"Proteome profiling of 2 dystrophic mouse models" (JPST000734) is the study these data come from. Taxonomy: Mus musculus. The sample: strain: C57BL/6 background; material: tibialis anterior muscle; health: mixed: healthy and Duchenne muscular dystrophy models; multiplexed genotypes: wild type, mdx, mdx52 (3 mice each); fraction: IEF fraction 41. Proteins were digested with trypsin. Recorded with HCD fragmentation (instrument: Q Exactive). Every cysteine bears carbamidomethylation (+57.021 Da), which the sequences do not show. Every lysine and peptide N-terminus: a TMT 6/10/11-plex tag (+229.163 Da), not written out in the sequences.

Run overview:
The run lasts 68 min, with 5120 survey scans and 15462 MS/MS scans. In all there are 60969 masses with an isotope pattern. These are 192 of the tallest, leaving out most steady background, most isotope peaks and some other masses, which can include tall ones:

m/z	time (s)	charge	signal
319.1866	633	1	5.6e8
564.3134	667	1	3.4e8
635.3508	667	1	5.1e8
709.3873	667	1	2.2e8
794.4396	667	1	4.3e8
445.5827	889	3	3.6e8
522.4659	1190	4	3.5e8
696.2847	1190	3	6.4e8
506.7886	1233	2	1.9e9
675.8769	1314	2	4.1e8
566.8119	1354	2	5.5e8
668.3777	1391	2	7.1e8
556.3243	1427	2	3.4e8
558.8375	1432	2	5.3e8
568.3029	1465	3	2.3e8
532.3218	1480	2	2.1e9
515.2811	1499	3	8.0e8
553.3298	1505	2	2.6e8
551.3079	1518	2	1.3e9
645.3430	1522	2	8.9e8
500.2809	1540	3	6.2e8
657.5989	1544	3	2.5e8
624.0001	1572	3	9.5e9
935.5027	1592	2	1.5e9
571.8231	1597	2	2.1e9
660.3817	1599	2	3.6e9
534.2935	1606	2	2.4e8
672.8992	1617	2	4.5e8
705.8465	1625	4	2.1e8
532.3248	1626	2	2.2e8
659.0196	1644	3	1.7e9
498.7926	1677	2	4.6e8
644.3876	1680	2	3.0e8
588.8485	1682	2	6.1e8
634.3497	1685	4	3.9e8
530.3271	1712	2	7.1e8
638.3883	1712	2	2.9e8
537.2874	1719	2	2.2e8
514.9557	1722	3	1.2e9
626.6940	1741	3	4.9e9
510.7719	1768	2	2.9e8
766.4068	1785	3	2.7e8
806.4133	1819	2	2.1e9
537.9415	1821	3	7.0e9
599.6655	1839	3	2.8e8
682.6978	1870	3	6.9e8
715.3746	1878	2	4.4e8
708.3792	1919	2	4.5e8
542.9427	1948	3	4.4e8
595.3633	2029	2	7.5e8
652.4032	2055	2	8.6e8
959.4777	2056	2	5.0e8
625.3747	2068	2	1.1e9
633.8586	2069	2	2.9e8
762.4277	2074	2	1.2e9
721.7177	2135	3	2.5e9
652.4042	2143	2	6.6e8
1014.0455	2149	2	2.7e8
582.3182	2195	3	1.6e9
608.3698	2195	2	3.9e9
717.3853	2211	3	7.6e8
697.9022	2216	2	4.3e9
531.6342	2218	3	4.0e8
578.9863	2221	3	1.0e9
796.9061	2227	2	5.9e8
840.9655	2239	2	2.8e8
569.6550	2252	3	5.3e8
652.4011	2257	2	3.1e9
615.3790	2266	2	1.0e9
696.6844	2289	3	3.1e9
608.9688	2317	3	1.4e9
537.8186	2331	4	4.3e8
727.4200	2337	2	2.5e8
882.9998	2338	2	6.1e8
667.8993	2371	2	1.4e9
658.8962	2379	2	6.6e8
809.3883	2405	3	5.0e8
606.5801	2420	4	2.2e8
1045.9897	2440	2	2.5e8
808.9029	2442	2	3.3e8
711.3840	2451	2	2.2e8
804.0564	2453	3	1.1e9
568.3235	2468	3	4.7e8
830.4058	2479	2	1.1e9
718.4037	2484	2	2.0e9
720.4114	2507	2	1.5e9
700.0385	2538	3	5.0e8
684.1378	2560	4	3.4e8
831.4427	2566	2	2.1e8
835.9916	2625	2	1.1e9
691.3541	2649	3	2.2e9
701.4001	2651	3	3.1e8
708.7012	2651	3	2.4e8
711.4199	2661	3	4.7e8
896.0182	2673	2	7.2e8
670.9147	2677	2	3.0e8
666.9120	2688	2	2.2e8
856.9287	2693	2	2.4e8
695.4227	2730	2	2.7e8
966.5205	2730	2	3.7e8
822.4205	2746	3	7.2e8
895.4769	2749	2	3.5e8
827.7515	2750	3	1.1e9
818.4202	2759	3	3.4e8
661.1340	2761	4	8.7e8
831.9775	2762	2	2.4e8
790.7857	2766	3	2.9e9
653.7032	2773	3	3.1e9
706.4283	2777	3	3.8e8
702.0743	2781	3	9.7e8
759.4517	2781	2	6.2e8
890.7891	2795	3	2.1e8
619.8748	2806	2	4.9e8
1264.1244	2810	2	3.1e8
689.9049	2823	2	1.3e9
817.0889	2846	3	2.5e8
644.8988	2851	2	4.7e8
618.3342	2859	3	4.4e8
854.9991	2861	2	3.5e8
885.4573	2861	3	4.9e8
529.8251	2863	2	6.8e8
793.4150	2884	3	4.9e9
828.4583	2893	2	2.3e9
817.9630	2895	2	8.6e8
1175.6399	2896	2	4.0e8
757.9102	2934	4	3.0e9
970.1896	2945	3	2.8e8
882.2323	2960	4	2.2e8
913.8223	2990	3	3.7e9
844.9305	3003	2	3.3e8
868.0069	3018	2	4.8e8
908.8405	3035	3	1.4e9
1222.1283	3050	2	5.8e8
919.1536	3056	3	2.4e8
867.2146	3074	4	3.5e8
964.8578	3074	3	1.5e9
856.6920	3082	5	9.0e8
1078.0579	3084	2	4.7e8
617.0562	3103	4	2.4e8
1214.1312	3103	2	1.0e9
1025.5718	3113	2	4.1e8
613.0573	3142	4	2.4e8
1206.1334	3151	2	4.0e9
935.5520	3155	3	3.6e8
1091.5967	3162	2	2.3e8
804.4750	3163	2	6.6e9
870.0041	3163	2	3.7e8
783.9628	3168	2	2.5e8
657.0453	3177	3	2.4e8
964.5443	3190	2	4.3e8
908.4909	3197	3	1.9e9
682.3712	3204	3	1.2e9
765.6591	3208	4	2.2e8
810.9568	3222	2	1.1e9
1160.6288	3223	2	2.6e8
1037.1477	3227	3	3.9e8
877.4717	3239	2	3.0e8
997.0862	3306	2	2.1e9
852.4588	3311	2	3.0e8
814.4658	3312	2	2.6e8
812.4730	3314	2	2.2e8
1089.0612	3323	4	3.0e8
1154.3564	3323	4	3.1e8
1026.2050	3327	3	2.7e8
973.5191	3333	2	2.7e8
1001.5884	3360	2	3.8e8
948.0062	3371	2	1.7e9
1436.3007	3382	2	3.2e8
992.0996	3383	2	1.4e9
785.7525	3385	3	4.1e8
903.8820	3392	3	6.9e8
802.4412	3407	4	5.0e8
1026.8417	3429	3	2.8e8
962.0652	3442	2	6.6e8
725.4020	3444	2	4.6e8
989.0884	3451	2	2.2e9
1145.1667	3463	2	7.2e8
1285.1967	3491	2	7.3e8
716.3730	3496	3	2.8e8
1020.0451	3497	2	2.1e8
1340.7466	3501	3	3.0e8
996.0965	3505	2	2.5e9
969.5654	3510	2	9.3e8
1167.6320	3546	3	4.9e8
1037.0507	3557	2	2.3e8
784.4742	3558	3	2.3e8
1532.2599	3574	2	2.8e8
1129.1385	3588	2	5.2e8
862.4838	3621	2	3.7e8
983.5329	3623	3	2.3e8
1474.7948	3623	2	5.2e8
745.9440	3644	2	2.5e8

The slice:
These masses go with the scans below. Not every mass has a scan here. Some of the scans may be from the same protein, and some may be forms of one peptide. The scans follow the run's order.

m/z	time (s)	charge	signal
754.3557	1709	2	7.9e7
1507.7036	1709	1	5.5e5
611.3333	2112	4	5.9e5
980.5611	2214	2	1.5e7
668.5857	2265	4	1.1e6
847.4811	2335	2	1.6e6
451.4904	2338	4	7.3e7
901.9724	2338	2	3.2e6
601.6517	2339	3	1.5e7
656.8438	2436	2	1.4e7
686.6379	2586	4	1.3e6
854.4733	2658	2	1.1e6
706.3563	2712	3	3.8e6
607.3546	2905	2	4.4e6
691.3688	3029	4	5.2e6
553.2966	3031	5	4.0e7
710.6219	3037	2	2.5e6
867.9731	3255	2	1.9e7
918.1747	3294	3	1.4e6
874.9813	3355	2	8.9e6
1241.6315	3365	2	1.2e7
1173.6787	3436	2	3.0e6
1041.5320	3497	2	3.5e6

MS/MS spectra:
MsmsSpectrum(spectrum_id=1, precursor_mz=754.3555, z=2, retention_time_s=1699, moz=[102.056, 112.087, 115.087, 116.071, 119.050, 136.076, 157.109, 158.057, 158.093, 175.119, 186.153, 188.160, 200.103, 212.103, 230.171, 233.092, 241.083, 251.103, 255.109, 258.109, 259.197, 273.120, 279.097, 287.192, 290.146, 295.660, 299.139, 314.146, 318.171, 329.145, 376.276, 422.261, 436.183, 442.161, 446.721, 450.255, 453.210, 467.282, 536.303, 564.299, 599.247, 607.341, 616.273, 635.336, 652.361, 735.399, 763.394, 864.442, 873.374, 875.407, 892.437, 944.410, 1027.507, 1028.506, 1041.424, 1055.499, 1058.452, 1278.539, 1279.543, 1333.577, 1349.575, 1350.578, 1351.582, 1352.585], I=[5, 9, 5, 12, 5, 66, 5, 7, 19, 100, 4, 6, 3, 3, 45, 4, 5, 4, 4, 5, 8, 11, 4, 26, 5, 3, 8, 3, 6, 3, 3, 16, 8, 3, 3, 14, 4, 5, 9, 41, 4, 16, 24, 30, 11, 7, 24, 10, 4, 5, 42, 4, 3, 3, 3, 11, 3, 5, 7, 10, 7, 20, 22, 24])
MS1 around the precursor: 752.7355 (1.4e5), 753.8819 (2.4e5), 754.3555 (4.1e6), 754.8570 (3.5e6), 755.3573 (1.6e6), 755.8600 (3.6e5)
Matched peaks: y1 +R 175.119 | y2 +D 290.146 | y3 +Y 453.210 | y4 +Y 616.273 | y6 +QE 873.374 | y7 +A 944.410 | y8 +N 1058.452 | b1 +G 287.192 | b2 +Y 450.255 | b3 +N 564.299 | b4 +A 635.336 | b5 +Q 763.394 | b6 +E 892.437 | b7 +Y 1055.499 | y1-H2O 157.109 | y1-NH3 158.093 | y2-NH3 273.120 | y3-NH3 436.183 | y4-NH3 599.247 | y8-NH3 1041.424 | b6-NH3 875.407 | a1 259.197 | a2 422.261 | a3 536.303 | a4 607.341 | a5 735.399 | a6 864.442 | a7 1027.507 | int. AQ 200.103 | int. YD-CO 251.103 | int. QE 258.109 | int. YD 279.097 | int. NAQ 314.146 | int. AQE 329.145 | int. YYD 442.161 | imm E 102.056 | imm R-NH3 112.087 | imm Y 136.076 | intact tag 230.171 | a7 isotope 1028.506
Match: GYNAQEYYDR
Confidence: almost certain, 99%
Lower-ranked matches: nothing close

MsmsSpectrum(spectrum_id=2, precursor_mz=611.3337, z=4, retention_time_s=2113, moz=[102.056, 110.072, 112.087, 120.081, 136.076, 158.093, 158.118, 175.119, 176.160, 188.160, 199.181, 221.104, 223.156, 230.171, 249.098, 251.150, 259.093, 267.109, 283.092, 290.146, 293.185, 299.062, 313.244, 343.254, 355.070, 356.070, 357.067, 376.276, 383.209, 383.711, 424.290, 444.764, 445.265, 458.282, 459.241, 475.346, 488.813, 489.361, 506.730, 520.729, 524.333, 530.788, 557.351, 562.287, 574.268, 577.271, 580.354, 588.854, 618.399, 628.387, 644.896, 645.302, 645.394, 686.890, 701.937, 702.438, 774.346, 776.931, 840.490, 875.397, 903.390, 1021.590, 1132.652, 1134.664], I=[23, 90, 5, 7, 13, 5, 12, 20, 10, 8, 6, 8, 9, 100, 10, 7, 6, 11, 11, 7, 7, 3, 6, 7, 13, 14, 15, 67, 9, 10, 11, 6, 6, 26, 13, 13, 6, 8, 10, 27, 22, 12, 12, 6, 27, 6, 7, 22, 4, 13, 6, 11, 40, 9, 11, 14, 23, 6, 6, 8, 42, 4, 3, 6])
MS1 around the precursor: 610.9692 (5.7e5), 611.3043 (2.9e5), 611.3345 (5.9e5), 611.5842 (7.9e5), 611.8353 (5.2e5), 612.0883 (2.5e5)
Matched peaks: y1 +K 376.276 | y3++ +NK 424.290 | y4++ +E 488.813 | y5++ +A 524.333 | y6++ +E 588.854 | y7++ +L 645.394 | y8++ +L 701.937 | b2 +ND 459.241 | b3 +N[+0.9840] 574.268 | b4 +A 645.302 | b5 +E 774.346 | b6 +E 903.390 | b7++ +H 520.729 | b8++ +L 577.271 | a6 875.397 | int. HL-CO 223.156 | int. EH-H2O 249.098 | int. HL 251.150 | int. EE 259.093 | int. EH 267.109 | imm E 102.056 | imm H 110.072 | intact tag 230.171 | y8++ isotope 702.438
Match: NDN[+0.9840]AEEHLLEAENKK
Confidence: highly likely, 95%
Lower-ranked matches: nothing close

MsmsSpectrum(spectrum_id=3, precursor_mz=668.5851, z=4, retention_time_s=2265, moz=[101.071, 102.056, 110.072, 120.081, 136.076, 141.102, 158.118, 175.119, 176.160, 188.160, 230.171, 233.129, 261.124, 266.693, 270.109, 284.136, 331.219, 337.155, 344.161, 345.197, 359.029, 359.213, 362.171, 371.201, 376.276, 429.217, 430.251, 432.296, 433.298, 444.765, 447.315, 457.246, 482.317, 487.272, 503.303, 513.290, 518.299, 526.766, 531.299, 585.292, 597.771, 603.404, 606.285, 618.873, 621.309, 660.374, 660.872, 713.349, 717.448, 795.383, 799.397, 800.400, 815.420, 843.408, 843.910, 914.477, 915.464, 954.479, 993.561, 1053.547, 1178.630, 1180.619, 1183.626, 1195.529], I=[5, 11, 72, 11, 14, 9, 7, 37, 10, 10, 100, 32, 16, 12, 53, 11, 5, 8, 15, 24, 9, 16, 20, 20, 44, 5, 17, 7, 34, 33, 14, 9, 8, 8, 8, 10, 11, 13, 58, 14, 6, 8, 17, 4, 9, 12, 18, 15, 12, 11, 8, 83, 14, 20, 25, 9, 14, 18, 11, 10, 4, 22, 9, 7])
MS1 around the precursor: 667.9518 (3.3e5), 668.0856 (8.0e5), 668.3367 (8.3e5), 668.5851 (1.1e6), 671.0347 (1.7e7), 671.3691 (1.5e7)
Matched peaks: y1 +R 175.119 | y4 +HCI 585.292 | y5++ +R 371.201 | y9++ 606.285 | y11++ +TI 713.349 | y13++ +PY 843.408 | b1 +E 359.213 | b2 +A 430.251 | b3 +T 531.299 | b6 +PGD 800.400 | y9-NH3++ 597.771 | b3-H2O 513.290 | a1 331.219 | a3 503.303 | int. PGD 270.109 | int. PYT-H2O 344.161 | int. PYT 362.171 | imm E 102.056 | imm H 110.072 | imm Y 136.076 | intact tag 230.171 | y13++ isotope 843.910
Match: EATPGDIAPYTIPEEDRHCIR via the M+2 peak
Confidence: almost certain, 99%
Lower-ranked matches: nothing close

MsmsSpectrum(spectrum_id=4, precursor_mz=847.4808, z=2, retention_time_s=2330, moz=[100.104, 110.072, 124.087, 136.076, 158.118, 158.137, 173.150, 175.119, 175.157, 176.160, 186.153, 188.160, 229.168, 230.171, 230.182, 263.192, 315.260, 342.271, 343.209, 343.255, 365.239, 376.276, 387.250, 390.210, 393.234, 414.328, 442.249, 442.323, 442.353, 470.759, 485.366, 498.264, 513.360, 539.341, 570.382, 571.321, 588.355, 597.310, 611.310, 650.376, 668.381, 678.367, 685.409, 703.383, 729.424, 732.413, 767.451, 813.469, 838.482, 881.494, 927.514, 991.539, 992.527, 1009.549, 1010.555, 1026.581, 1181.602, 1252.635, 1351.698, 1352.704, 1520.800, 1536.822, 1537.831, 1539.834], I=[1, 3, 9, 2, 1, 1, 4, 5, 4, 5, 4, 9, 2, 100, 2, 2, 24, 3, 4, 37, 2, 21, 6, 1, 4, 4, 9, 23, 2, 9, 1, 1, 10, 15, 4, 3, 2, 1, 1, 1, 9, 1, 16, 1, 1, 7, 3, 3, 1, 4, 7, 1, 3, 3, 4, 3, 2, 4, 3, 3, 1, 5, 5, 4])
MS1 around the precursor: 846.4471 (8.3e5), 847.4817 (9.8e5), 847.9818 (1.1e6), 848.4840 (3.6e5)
Matched peaks: y1 +K 376.276 | y2 +Y 539.341 | y3 +E 668.381 | y4 +V 767.451 | y5 +N 881.494 | y6 +Q 1009.549 | y8 +GD 1181.602 | y9 +A 1252.635 | y10 +V 1351.698 | b1 +I 343.255 | b2 +V 442.323 | b3 +A 513.360 | b4 +G 570.382 | b5 +D 685.409 | b6 +Q 813.469 | b7 +N 927.514 | b8 +V 1026.581 | y3-H2O 650.376 | y6-H2O 991.539 | y6-NH3 992.527 | a1 315.260 | a2 414.328 | a3 485.366 | parent-H2O++ 838.482 | imm Y 136.076 | intact tag 230.171 | y10 isotope 1352.704
Match: IVAGDQNVEYK
Confidence: almost certain, 99%
Lower-ranked matches: nothing close

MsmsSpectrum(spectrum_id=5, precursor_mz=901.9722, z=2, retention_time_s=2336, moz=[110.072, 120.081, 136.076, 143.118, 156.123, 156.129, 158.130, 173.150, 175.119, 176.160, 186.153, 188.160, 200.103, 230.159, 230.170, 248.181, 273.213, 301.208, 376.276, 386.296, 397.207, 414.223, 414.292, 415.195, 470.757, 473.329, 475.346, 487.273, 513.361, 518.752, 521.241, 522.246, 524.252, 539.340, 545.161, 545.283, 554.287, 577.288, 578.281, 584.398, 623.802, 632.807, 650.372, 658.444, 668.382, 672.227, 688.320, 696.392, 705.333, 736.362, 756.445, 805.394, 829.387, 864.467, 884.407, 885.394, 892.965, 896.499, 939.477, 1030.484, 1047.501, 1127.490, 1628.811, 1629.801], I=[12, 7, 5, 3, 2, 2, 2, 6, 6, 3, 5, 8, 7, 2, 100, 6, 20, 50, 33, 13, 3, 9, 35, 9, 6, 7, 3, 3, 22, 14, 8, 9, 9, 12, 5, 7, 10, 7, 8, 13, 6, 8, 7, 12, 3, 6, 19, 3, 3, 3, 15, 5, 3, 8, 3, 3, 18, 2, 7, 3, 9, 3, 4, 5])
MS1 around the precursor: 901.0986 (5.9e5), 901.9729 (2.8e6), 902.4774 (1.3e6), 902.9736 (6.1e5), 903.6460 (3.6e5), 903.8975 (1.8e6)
Matched peaks: y1 +K 376.276 | y2 +Y 539.340 | y4 +VE[+37.9469] 805.394 | y6 +QN 1047.501 | y6++ 524.252 | b1 +A 301.208 | b2 +I 414.292 | b3 +V 513.361 | b4 +A 584.398 | b6 +GD 756.445 | y3-H2O 688.320 | a1 273.213 | a2 386.296 | parent-H2O++ 892.965 | imm Y 136.076 | intact tag 230.170
Match: AIVAGDQNVEYK with a calcium ion in place of two protons (+37.947 Da) (unlocalised)
Confidence: highly likely, 90%
Lower-ranked matches: nothing close

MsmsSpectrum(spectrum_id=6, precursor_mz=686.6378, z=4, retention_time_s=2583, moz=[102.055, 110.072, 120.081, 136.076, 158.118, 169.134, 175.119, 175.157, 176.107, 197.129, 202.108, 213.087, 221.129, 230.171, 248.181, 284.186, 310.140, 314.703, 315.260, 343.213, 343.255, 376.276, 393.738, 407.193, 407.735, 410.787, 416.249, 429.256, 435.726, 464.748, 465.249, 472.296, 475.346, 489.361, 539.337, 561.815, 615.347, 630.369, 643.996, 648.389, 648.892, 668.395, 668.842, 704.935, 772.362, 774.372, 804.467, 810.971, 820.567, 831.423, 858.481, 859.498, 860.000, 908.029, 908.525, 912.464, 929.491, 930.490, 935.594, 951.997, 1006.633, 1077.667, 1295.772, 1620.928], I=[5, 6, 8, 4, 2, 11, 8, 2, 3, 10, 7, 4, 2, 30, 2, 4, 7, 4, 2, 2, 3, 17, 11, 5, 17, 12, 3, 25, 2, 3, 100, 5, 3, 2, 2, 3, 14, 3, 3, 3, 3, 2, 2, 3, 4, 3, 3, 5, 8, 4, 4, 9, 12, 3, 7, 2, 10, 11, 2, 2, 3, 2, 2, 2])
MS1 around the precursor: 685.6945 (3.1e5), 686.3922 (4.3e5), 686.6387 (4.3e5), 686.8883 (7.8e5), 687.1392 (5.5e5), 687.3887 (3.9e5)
Matched peaks: y1 +K 376.276 | y3 +SK 820.567 | y3++ 410.787 | y4 +D 935.594 | y5 +A 1006.633 | y6 +A 1077.667 | y6++ 539.337 | y8 +FA 1295.772 | y8++ 648.389 | y9++ +I 704.935 | y11 +PD 1620.928 | y11++ 810.971 | y12++ +P 859.498 | y13++ +P 908.029 | b1 +I 343.255 | b2 +E 472.296 | b3++ +R 314.703 | b4++ +G 343.213 | b5++ +E 407.735 | b6 +D 929.491 | b6++ 465.249 | b4-NH3 668.395 | b6-NH3 912.464 | a1 315.260 | int. DP 213.087 | int. DPP 310.140 | int. DPPP 407.193 | imm E 102.055 | imm F 120.081 | intact tag 230.171 | y8++ isotope 648.892 | y12++ isotope 860.000 | y13++ isotope 908.525 | b6 isotope 930.490
Match: IERGEDPPPDIFAAADSKK
Confidence: almost certain, 99%
Lower-ranked matches: nothing close

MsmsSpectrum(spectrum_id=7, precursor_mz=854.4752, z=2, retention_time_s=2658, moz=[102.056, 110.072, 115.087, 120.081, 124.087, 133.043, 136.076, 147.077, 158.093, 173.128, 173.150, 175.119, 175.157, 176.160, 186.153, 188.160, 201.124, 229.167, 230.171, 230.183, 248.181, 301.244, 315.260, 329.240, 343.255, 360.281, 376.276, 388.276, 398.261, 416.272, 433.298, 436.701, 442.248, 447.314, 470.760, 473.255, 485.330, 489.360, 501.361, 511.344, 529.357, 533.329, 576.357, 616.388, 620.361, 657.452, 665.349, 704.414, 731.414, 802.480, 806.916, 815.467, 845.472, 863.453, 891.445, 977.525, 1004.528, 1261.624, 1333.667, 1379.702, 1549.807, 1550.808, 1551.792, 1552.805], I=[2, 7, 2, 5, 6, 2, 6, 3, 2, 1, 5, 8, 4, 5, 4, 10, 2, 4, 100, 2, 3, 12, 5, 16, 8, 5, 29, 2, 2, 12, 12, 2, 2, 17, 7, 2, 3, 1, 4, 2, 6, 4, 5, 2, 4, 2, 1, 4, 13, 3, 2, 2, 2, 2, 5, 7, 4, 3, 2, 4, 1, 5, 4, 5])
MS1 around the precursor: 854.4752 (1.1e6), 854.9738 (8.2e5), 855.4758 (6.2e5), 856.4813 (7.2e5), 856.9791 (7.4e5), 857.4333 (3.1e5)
Matched peaks: y1 +K 376.276 | y2 +A 447.314 | y3 +E 576.357 | y4 +Q 704.414 | y6 +CI 977.525 | y10 1379.702 | b1 +V 329.240 | b2 +S 416.272 | b3 +L 529.357 | b4 +S 616.388 | b5 +D 731.414 | b6 +C 891.445 | b7 +I 1004.528 | b9 +QE 1261.624 | b2-H2O 398.261 | b3-H2O 511.344 | a1 301.244 | a2 388.276 | a3 501.361 | a6 863.453 | parent-H2O++ 845.472 | imm E 102.056 | imm C(cam) 133.043 | intact tag 230.171
Match: VSLSDCIQEAK
Confidence: almost certain, 99%
Lower-ranked matches: nothing close

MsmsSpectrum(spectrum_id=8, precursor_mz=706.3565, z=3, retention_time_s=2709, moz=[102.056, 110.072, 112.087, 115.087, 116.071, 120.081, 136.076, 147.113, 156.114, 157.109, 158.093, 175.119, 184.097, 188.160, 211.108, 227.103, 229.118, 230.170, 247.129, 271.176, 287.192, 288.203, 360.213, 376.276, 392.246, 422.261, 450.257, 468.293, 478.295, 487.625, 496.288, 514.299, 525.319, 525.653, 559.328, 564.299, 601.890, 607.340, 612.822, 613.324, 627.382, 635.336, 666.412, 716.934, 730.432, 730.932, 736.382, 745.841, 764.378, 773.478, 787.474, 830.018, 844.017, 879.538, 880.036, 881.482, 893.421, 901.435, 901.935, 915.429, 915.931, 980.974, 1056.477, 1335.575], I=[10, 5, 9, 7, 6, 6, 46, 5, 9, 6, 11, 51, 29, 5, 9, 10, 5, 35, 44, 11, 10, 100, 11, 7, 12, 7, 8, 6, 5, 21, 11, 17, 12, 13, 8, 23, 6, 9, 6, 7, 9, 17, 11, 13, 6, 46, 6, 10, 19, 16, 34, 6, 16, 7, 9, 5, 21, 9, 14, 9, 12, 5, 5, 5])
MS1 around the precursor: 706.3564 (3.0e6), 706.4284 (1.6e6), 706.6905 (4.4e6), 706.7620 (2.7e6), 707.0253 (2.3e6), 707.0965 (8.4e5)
Against scan 1, the neutral mass is about 609.35 Da heavier. The peaks in common include that scan's b1, b2, b3, b4 and y1.
Matched peaks: y1 +R 175.119 | y2 +L 288.203 | y4 +PE 514.299 | y5 +I 627.382 | y6++ +R 392.246 | y9++ +YYD 612.822 | y14++ 915.931 | b1 +G 287.192 | b2 +Y 450.257 | b3 +N 564.299 | b4 +A 635.336 | b5 +Q[+0.9840] 764.378 | b6 +E 893.421 | b7 +Y 1056.477 | b10++ +YDR 745.841 | b13++ +IPE 915.429 | y1-H2O 157.109 | y1-NH3 158.093 | y2-NH3 271.176 | y4-H2O 496.288 | y7-NH3 881.482 | a2 422.261 | a4 607.340 | a5 736.382 | int. PE 227.103 | imm E 102.056 | imm R-NH3 112.087 | imm Y 136.076 | intact tag 230.170 | y9++ isotope 613.324
Match: GYNAQ[+0.9840]EYYDRIPELR
Confidence: almost certain, 99%
Lower-ranked matches: nothing close

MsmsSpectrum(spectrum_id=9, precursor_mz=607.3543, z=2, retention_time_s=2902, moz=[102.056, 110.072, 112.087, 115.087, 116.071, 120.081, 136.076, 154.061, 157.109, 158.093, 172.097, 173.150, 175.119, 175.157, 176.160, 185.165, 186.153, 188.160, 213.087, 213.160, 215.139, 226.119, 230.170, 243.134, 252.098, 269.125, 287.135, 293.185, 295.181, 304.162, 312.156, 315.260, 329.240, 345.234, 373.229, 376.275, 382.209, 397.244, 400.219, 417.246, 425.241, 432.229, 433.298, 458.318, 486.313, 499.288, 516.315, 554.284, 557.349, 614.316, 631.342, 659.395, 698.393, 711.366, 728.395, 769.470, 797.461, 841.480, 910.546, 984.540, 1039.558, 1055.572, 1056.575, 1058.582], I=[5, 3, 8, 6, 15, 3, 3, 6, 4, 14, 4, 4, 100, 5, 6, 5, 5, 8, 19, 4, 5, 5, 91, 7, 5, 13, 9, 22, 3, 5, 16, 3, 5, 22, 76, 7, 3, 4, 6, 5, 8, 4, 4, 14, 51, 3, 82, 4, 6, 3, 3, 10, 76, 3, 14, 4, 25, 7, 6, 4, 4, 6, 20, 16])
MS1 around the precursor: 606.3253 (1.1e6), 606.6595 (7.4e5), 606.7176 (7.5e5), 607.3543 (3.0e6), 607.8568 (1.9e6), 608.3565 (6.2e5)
Matched peaks: y1 +R 175.119 | y2 +E 304.162 | y3 +L 417.246 | y4 +V 516.315 | y5 +D 631.342 | y6 +P 728.395 | y7 +L 841.480 | b1 +E[+14.0157] 373.229 | b2 +L 486.313 | b4 +PD 698.393 | b5 +V 797.461 | b6 +L 910.546 | y1-H2O 157.109 | y1-NH3 158.093 | y2-NH3 287.135 | y3-NH3 400.219 | y4-NH3 499.288 | y5-NH3 614.316 | y6-NH3 711.366 | a1 345.234 | a2 458.318 | a5 769.470 | int. VL-CO 185.165 | int. PD 213.087 | int. VL 213.160 | int. LE-CO 215.139 | int. LE 243.134 | int. PDV 312.156 | int. LPDV 425.241 | int. PDVLE 554.284 | imm E 102.056 | imm R-NH3 112.087 | intact tag 230.170
Match: E[+14.0157]LPDVLER
Confidence: highly likely, 90%
Lower-ranked matches: nothing close

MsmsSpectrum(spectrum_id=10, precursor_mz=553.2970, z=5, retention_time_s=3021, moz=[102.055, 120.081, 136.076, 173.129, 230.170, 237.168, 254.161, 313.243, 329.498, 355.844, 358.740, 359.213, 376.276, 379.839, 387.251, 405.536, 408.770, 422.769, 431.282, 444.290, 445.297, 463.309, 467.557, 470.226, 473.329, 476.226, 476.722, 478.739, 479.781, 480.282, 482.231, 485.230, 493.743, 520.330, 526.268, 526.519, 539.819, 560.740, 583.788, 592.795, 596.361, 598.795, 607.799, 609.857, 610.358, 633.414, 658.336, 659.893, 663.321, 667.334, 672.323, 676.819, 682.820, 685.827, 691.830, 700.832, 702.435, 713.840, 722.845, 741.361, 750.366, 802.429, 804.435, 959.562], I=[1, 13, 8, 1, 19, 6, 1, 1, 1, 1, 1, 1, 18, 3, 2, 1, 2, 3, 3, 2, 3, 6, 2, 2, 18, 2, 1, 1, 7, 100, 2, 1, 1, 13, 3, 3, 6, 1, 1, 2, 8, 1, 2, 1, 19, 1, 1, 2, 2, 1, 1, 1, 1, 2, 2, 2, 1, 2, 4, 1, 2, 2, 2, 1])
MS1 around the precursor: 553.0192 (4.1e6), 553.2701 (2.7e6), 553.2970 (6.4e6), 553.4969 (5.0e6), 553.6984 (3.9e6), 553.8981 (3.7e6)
Matched peaks: y1 +K 376.276 | y2 +S 463.309 | y3 +G 520.330 | y4 +L 633.414 | y10++ 607.799 | y11++ +E 672.323 | y12++ +T 722.845 | b1 +E 359.213 | b2++ +K 358.740 | b3++ +G 387.251 | b4++ +A 422.769 | b5 +D 959.562 | b5++ 480.282 | b7++ +FL 610.358 | b8++ +V 659.893 | y2-H2O 445.297 | y5-H2O 702.435 | y10-H2O++ 598.795 | y11-H2O++ 663.321 | y12-H2O++ 713.840 | imm E 102.055 | imm F 120.081 | intact tag 230.170
Match: EKGADFLVTEVENGGSLGSK + a calcium ion in place of two protons (+37.947 Da) (site open)
Confidence: highly likely, 90%
Lower-ranked matches: nothing close

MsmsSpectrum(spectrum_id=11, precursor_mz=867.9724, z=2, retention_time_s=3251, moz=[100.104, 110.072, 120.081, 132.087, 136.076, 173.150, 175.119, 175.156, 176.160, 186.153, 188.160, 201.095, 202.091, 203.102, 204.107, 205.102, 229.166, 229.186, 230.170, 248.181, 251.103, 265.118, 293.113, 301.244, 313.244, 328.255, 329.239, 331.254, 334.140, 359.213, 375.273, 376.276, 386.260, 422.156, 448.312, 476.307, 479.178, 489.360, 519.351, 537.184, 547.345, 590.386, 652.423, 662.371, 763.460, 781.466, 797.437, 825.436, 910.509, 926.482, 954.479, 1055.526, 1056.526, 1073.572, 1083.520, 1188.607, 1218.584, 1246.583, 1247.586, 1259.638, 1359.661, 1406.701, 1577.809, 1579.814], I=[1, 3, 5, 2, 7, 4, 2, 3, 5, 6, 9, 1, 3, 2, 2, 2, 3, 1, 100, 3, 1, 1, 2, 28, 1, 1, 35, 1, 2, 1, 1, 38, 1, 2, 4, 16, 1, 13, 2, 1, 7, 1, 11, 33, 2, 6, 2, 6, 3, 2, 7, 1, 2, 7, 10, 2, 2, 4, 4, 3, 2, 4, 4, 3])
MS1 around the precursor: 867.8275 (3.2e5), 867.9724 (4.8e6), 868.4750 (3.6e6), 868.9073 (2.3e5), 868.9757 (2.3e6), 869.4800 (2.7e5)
Matched peaks: y1 +K 376.276 | y2 +I 489.360 | y3 +Y 652.423 | y4 +E 781.466 | y5 +E 910.509 | y6 +Y 1073.572 | y7 +D 1188.607 | y8 +A 1259.638 | y9 +F 1406.701 | b1 +V 329.239 | b2 +F 476.307 | b3 +A 547.345 | b4 +D 662.371 | b5 +Y 825.436 | b6 +E 954.479 | b7 +E 1083.520 | b8 +Y 1246.583 | b9 +I 1359.661 | y4-H2O 763.460 | a1 301.244 | a2 448.312 | a3 519.351 | a5 797.437 | a6 926.482 | a7 1055.526 | a8 1218.584 | int. YE-CO 265.118 | int. YE 293.113 | int. FAD 334.140 | int. YEE 422.156 | int. ADYE 479.178 | int. DYEE 537.184 | imm F 120.081 | imm Y 136.076 | intact tag 230.170 | a7 isotope 1056.526 | b8 isotope 1247.586
Match: VFADYEEYIK
Confidence: almost certain, 99%
Lower-ranked matches: nothing close

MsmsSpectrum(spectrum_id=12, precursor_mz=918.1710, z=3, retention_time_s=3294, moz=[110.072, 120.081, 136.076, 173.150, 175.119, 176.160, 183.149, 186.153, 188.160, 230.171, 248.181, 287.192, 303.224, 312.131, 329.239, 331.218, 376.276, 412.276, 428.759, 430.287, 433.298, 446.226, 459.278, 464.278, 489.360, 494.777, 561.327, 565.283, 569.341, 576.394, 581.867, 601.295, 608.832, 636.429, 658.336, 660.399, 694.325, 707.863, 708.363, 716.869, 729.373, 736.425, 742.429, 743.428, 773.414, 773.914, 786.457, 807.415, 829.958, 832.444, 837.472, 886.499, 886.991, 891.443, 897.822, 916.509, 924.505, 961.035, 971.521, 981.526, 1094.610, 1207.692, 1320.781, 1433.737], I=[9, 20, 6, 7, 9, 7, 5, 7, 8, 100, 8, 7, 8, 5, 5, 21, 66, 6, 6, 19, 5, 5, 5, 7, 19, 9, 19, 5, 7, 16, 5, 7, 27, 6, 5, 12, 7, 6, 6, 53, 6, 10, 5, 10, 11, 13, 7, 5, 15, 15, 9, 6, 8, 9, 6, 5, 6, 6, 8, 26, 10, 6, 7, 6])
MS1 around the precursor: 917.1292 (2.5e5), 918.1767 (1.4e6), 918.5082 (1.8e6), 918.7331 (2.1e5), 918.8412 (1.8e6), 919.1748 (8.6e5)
Matched peaks: y1 +K 376.276 | y2 +L 489.360 | y3 +S 576.394 | y4 +C 736.425 | y5 +T 837.472 | y6 +S 924.505 | y7 +G 981.526 | y8 +L 1094.610 | y9 +L 1207.692 | y10 +I 1320.781 | y15++ 961.035 | b1 +T 331.218 | b2 +V 430.287 | b3 +M 561.327 | b4 +V 660.399 | b6 +GD 832.444 | b7++ +R 494.777 | b9++ +LD 608.832 | b11++ +TD 716.869 | b12++ +I 773.414 | b13++ +L 829.958 | b14++ +L 886.499 | b2-H2O 412.276 | b7-NH3 971.521 | b11-H2O++ 707.863 | b11-NH3++ 708.363 | a1 303.224 | intact tag 230.171 | b12++ isotope 773.914
Match: TVMVGDRLDTDILLGSTCSLK
Confidence: almost certain, 99%
Lower-ranked matches: nothing close

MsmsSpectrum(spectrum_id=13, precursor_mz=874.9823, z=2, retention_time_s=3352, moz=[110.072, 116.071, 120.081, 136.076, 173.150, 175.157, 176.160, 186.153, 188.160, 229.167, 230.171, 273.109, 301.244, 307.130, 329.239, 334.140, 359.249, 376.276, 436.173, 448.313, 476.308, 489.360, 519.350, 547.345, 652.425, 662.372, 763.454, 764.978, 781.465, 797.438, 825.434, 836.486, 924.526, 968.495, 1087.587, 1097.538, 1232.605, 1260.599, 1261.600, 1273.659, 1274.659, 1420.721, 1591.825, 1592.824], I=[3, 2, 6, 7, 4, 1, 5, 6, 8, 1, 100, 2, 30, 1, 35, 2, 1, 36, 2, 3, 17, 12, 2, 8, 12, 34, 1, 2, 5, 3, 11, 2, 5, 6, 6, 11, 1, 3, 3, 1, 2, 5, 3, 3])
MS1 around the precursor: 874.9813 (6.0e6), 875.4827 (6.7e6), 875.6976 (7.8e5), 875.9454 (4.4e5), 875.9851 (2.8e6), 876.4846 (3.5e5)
Compared with scan 11, the neutral mass is about 14.02 Da heavier. Shared peaks include scan 11's b2, b3, b4, b5, y1, y2, y3 and y4. Moved by the same mass: scan 11's b6 to 968.495, b7 to 1097.538, b8 to 1260.599, y5 to 924.526, y6 to 1087.587.
Matched peaks: y1 +K 376.276 | y2 +I 489.360 | y3 +Y 652.425 | y4 +E 781.465 | y5 +E[+14.0157] 924.526 | y6 +Y 1087.587 | y8 +AD 1273.659 | y9 +F 1420.721 | b1 +V 329.239 | b2 +F 476.308 | b3 +A 547.345 | b4 +D 662.372 | b5 +Y 825.434 | b6 +E[+14.0157] 968.495 | b7 +E 1097.538 | b8 +Y 1260.599 | y1-NH3 359.249 | y4-H2O 763.454 | a1 301.244 | a2 448.313 | a3 519.350 | a5 797.438 | a8 1232.605 | int. E[+14.0157]E 273.109 | int. YE[+14.0157] 307.130 | int. FAD 334.140 | int. YE[+14.0157]E 436.173 | imm F 120.081 | imm Y 136.076 | intact tag 230.171 | b8 isotope 1261.600 | y8 isotope 1274.659
Match: VFADYE[+14.0157]EYIK
Confidence: highly likely, 90%
Lower-ranked matches: nothing close

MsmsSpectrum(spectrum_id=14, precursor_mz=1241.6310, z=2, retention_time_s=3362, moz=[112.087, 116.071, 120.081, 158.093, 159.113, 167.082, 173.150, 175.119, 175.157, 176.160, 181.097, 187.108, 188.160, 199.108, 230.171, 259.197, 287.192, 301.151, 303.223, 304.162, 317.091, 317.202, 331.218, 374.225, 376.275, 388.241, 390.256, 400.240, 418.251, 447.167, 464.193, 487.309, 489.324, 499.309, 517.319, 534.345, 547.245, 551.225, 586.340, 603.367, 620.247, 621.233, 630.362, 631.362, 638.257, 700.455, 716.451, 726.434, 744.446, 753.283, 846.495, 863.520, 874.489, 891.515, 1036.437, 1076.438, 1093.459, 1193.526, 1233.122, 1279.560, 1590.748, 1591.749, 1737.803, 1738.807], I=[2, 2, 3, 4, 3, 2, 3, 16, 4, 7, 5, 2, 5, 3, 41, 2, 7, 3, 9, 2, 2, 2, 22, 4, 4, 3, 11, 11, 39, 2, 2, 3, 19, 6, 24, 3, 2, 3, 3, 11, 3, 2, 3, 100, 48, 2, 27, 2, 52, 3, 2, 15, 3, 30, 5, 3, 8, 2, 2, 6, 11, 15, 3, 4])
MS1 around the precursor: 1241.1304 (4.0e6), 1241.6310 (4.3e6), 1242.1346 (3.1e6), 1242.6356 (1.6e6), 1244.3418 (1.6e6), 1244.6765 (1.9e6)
Matched peaks: y1 +R 175.119 | y2 +E 304.162 | y3 +C 464.193 | y4 +S 551.225 | y5 +S 638.257 | y6 +D 753.283 | y9 +PSV 1036.437 | y10 +G 1093.459 | y12 +SV 1279.560 | y15 +PTI 1590.748 | y16 +F 1737.803 | b1 +T 331.218 | b2 +S 418.251 | b3 +V 517.319 | b4 +N 631.362 | b5 +L 744.446 | b6 +F 891.515 | y1-NH3 158.093 | y3-NH3 447.167 | y5-H2O 620.247 | y5-NH3 621.233 | y10-NH3 1076.438 | b2-H2O 400.240 | b3-H2O 499.309 | b5-H2O 726.434 | b6-NH3 874.489 | a1 303.223 | a2 390.256 | a3 489.324 | a4 603.367 | a5 716.451 | a6 863.520 | int. SV-CO 159.113 | int. PT-H2O 181.097 | int. SV 187.108 | int. PT 199.108 | int. SVN 301.151 | imm R-NH3 112.087 | imm F 120.081 | intact tag 230.171 | y15 isotope 1591.749 | y16 isotope 1738.807
Match: TSVNLFPTISVGPSVDSSCER via the M+1 peak
Confidence: almost certain, 99%
Lower-ranked matches: nothing close

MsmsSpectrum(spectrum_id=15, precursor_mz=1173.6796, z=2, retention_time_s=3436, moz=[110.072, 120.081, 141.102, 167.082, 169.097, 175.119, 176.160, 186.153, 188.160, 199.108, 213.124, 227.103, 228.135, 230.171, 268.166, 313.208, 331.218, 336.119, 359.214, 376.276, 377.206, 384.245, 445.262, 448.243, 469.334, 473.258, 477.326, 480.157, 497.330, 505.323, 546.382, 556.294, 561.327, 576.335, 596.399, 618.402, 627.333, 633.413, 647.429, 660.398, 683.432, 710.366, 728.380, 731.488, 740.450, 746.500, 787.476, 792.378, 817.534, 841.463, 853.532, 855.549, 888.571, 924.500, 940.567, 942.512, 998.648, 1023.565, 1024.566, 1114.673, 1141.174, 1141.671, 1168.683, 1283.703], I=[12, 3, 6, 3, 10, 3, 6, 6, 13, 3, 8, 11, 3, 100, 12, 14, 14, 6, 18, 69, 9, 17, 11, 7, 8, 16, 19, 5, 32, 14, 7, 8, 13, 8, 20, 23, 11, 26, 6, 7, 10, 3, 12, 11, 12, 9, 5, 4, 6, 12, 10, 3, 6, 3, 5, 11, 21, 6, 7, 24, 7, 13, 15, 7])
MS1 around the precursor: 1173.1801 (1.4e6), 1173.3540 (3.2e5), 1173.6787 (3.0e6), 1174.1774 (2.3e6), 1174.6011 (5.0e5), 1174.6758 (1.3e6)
Matched peaks: y1 +K 376.276 | y2 +T 477.326 | y4 +GV 633.413 | y5 +I 746.500 | y6 +A 817.534 | y7 +A 888.571 | y9 +PE 1114.673 | b1 +M[+15.9949] 377.206 | b2 +A 448.243 | b3 +L 561.327 | b4 +V 660.398 | b2-CH4SO 384.245 | b3-CH4SO 497.330 | b4-CH4SO 596.399 | b5-CH4SO 683.432 | b6-CH4SO 740.450 | b7-CH4SO 853.532 | b8-CH4SO 940.567 | b10-CH4SO 1168.683 | parent-CH4SO++ 1141.671 | intact tag 230.171
Match: M[+15.9949]ALVSGISLDPEAAIGVTK
Confidence: almost certain, 99%
Lower-ranked matches: nothing close

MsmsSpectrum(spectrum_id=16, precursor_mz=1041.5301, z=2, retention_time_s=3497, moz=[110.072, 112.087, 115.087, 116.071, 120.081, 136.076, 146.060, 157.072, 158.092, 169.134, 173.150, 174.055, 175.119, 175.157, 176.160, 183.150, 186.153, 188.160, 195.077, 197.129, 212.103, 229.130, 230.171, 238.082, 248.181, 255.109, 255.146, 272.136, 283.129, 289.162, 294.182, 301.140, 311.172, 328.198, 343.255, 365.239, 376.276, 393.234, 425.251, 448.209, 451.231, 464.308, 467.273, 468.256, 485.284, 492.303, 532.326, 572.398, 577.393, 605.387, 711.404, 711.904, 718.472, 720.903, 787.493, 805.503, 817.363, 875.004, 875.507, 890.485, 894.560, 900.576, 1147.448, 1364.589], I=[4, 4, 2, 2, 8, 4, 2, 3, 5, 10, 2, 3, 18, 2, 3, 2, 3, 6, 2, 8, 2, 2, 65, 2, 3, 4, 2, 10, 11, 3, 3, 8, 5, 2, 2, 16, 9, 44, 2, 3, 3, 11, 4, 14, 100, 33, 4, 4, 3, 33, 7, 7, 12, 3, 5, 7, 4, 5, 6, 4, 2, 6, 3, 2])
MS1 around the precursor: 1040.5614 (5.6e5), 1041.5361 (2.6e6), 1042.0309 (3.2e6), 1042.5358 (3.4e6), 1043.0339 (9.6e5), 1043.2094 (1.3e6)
Matched peaks: y1 +R 175.119 | y2 +N 289.162 | y4 +PV 485.284 | y7 +GCD 817.363 | y11 1364.589 | b1 +Y 393.234 | b2 +V 492.303 | b3 +L 605.387 | b4 +L 718.472 | b5 +S 805.503 | y1-NH3 158.092 | y2-NH3 272.136 | y4-H2O 467.273 | y4-NH3 468.256 | y9-NH3 1147.448 | b5-H2O 787.493 | b6-H2O 900.576 | a1 365.239 | a2 464.308 | a3 577.393 | int. PV-CO 169.134 | int. PV 197.129 | int. PVN 311.172 | imm R-NH3 112.087 | imm Y 136.076 | intact tag 230.171
Match: YVLLSIW[+31.9898]EGCDPVNR
Confidence: highly likely, 90%
Lower-ranked matches: nothing close

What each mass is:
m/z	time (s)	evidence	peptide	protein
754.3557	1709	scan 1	GYNAQEYYDR	Pygm
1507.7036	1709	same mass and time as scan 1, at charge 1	GYNAQEYYDR	Pygm
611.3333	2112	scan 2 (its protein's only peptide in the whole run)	NDN[+0.9840]AEEHLLEAENKK	Bcap29 (rests on one peptide)
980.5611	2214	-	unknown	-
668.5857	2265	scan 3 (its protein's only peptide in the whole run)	EATPGDIAPYTIPEEDRHCIR via the M+2 peak	Ipo7 (rests on one peptide)
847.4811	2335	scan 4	IVAGDQNVEYK	Fhl1
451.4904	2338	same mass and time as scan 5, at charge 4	AIVAGDQNVEYK plus a calcium ion in place of two protons (+37.947 Da), site not determined	Fhl1
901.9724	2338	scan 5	AIVAGDQNVEYK, carrying a calcium ion in place of two protons (+37.947 Da) at an undetermined site	Fhl1
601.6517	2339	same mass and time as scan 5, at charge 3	AIVAGDQNVEYK with a calcium ion in place of two protons (+37.947 Da) (unlocalised)	Fhl1
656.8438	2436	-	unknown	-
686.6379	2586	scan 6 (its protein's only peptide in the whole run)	IERGEDPPPDIFAAADSKK	Arid1a (rests on one peptide)
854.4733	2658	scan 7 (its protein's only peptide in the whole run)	VSLSDCIQEAK	Ccdc69 (rests on one peptide)
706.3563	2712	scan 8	GYNAQ[+0.9840]EYYDRIPELR	Pygm
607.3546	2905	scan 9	E[+14.0157]LPDVLER	Prep
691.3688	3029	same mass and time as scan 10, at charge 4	EKGADFLVTEVENGGSLGSK + a calcium ion in place of two protons (+37.947 Da) (site open)	Pkm
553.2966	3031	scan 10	EKGADFLVTEVENGGSLGSK with a calcium ion in place of two protons (+37.947 Da) (unlocalised)	Pkm
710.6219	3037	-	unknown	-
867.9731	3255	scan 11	VFADYEEYIK	Pygm
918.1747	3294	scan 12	TVMVGDRLDTDILLGSTCSLK	Pgp
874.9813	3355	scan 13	VFADYE[+14.0157]EYIK	Pygm
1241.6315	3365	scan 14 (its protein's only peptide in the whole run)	TSVNLFPTISVGPSVDSSCER via the M+1 peak	Fhod1 (rests on one peptide)
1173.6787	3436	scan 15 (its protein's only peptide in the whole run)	M[+15.9949]ALVSGISLDPEAAIGVTK	Stx16 (rests on one peptide)
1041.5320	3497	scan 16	YVLLSIW[+31.9898]EGCDPVNR	Prep

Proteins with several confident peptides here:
- Scans 1, 8, 11 and 13: 3 peptides of Glycogen phosphorylase, muscle form (Pygm, Q9WUB3). These scans cover residues 726-740 and 774-783 of its 842 residues.
- Scans 4 and 5: 2 peptides of Four and a half LIM domains protein 1 (Fhl1, P97447). These scans cover residues 107-118 of its 280 residues.
- Scans 9 and 16: 2 peptides of Prolyl endopeptidase (Prep, Q9QUR6). These scans cover residues 163-170 and 246-260 of its 710 residues.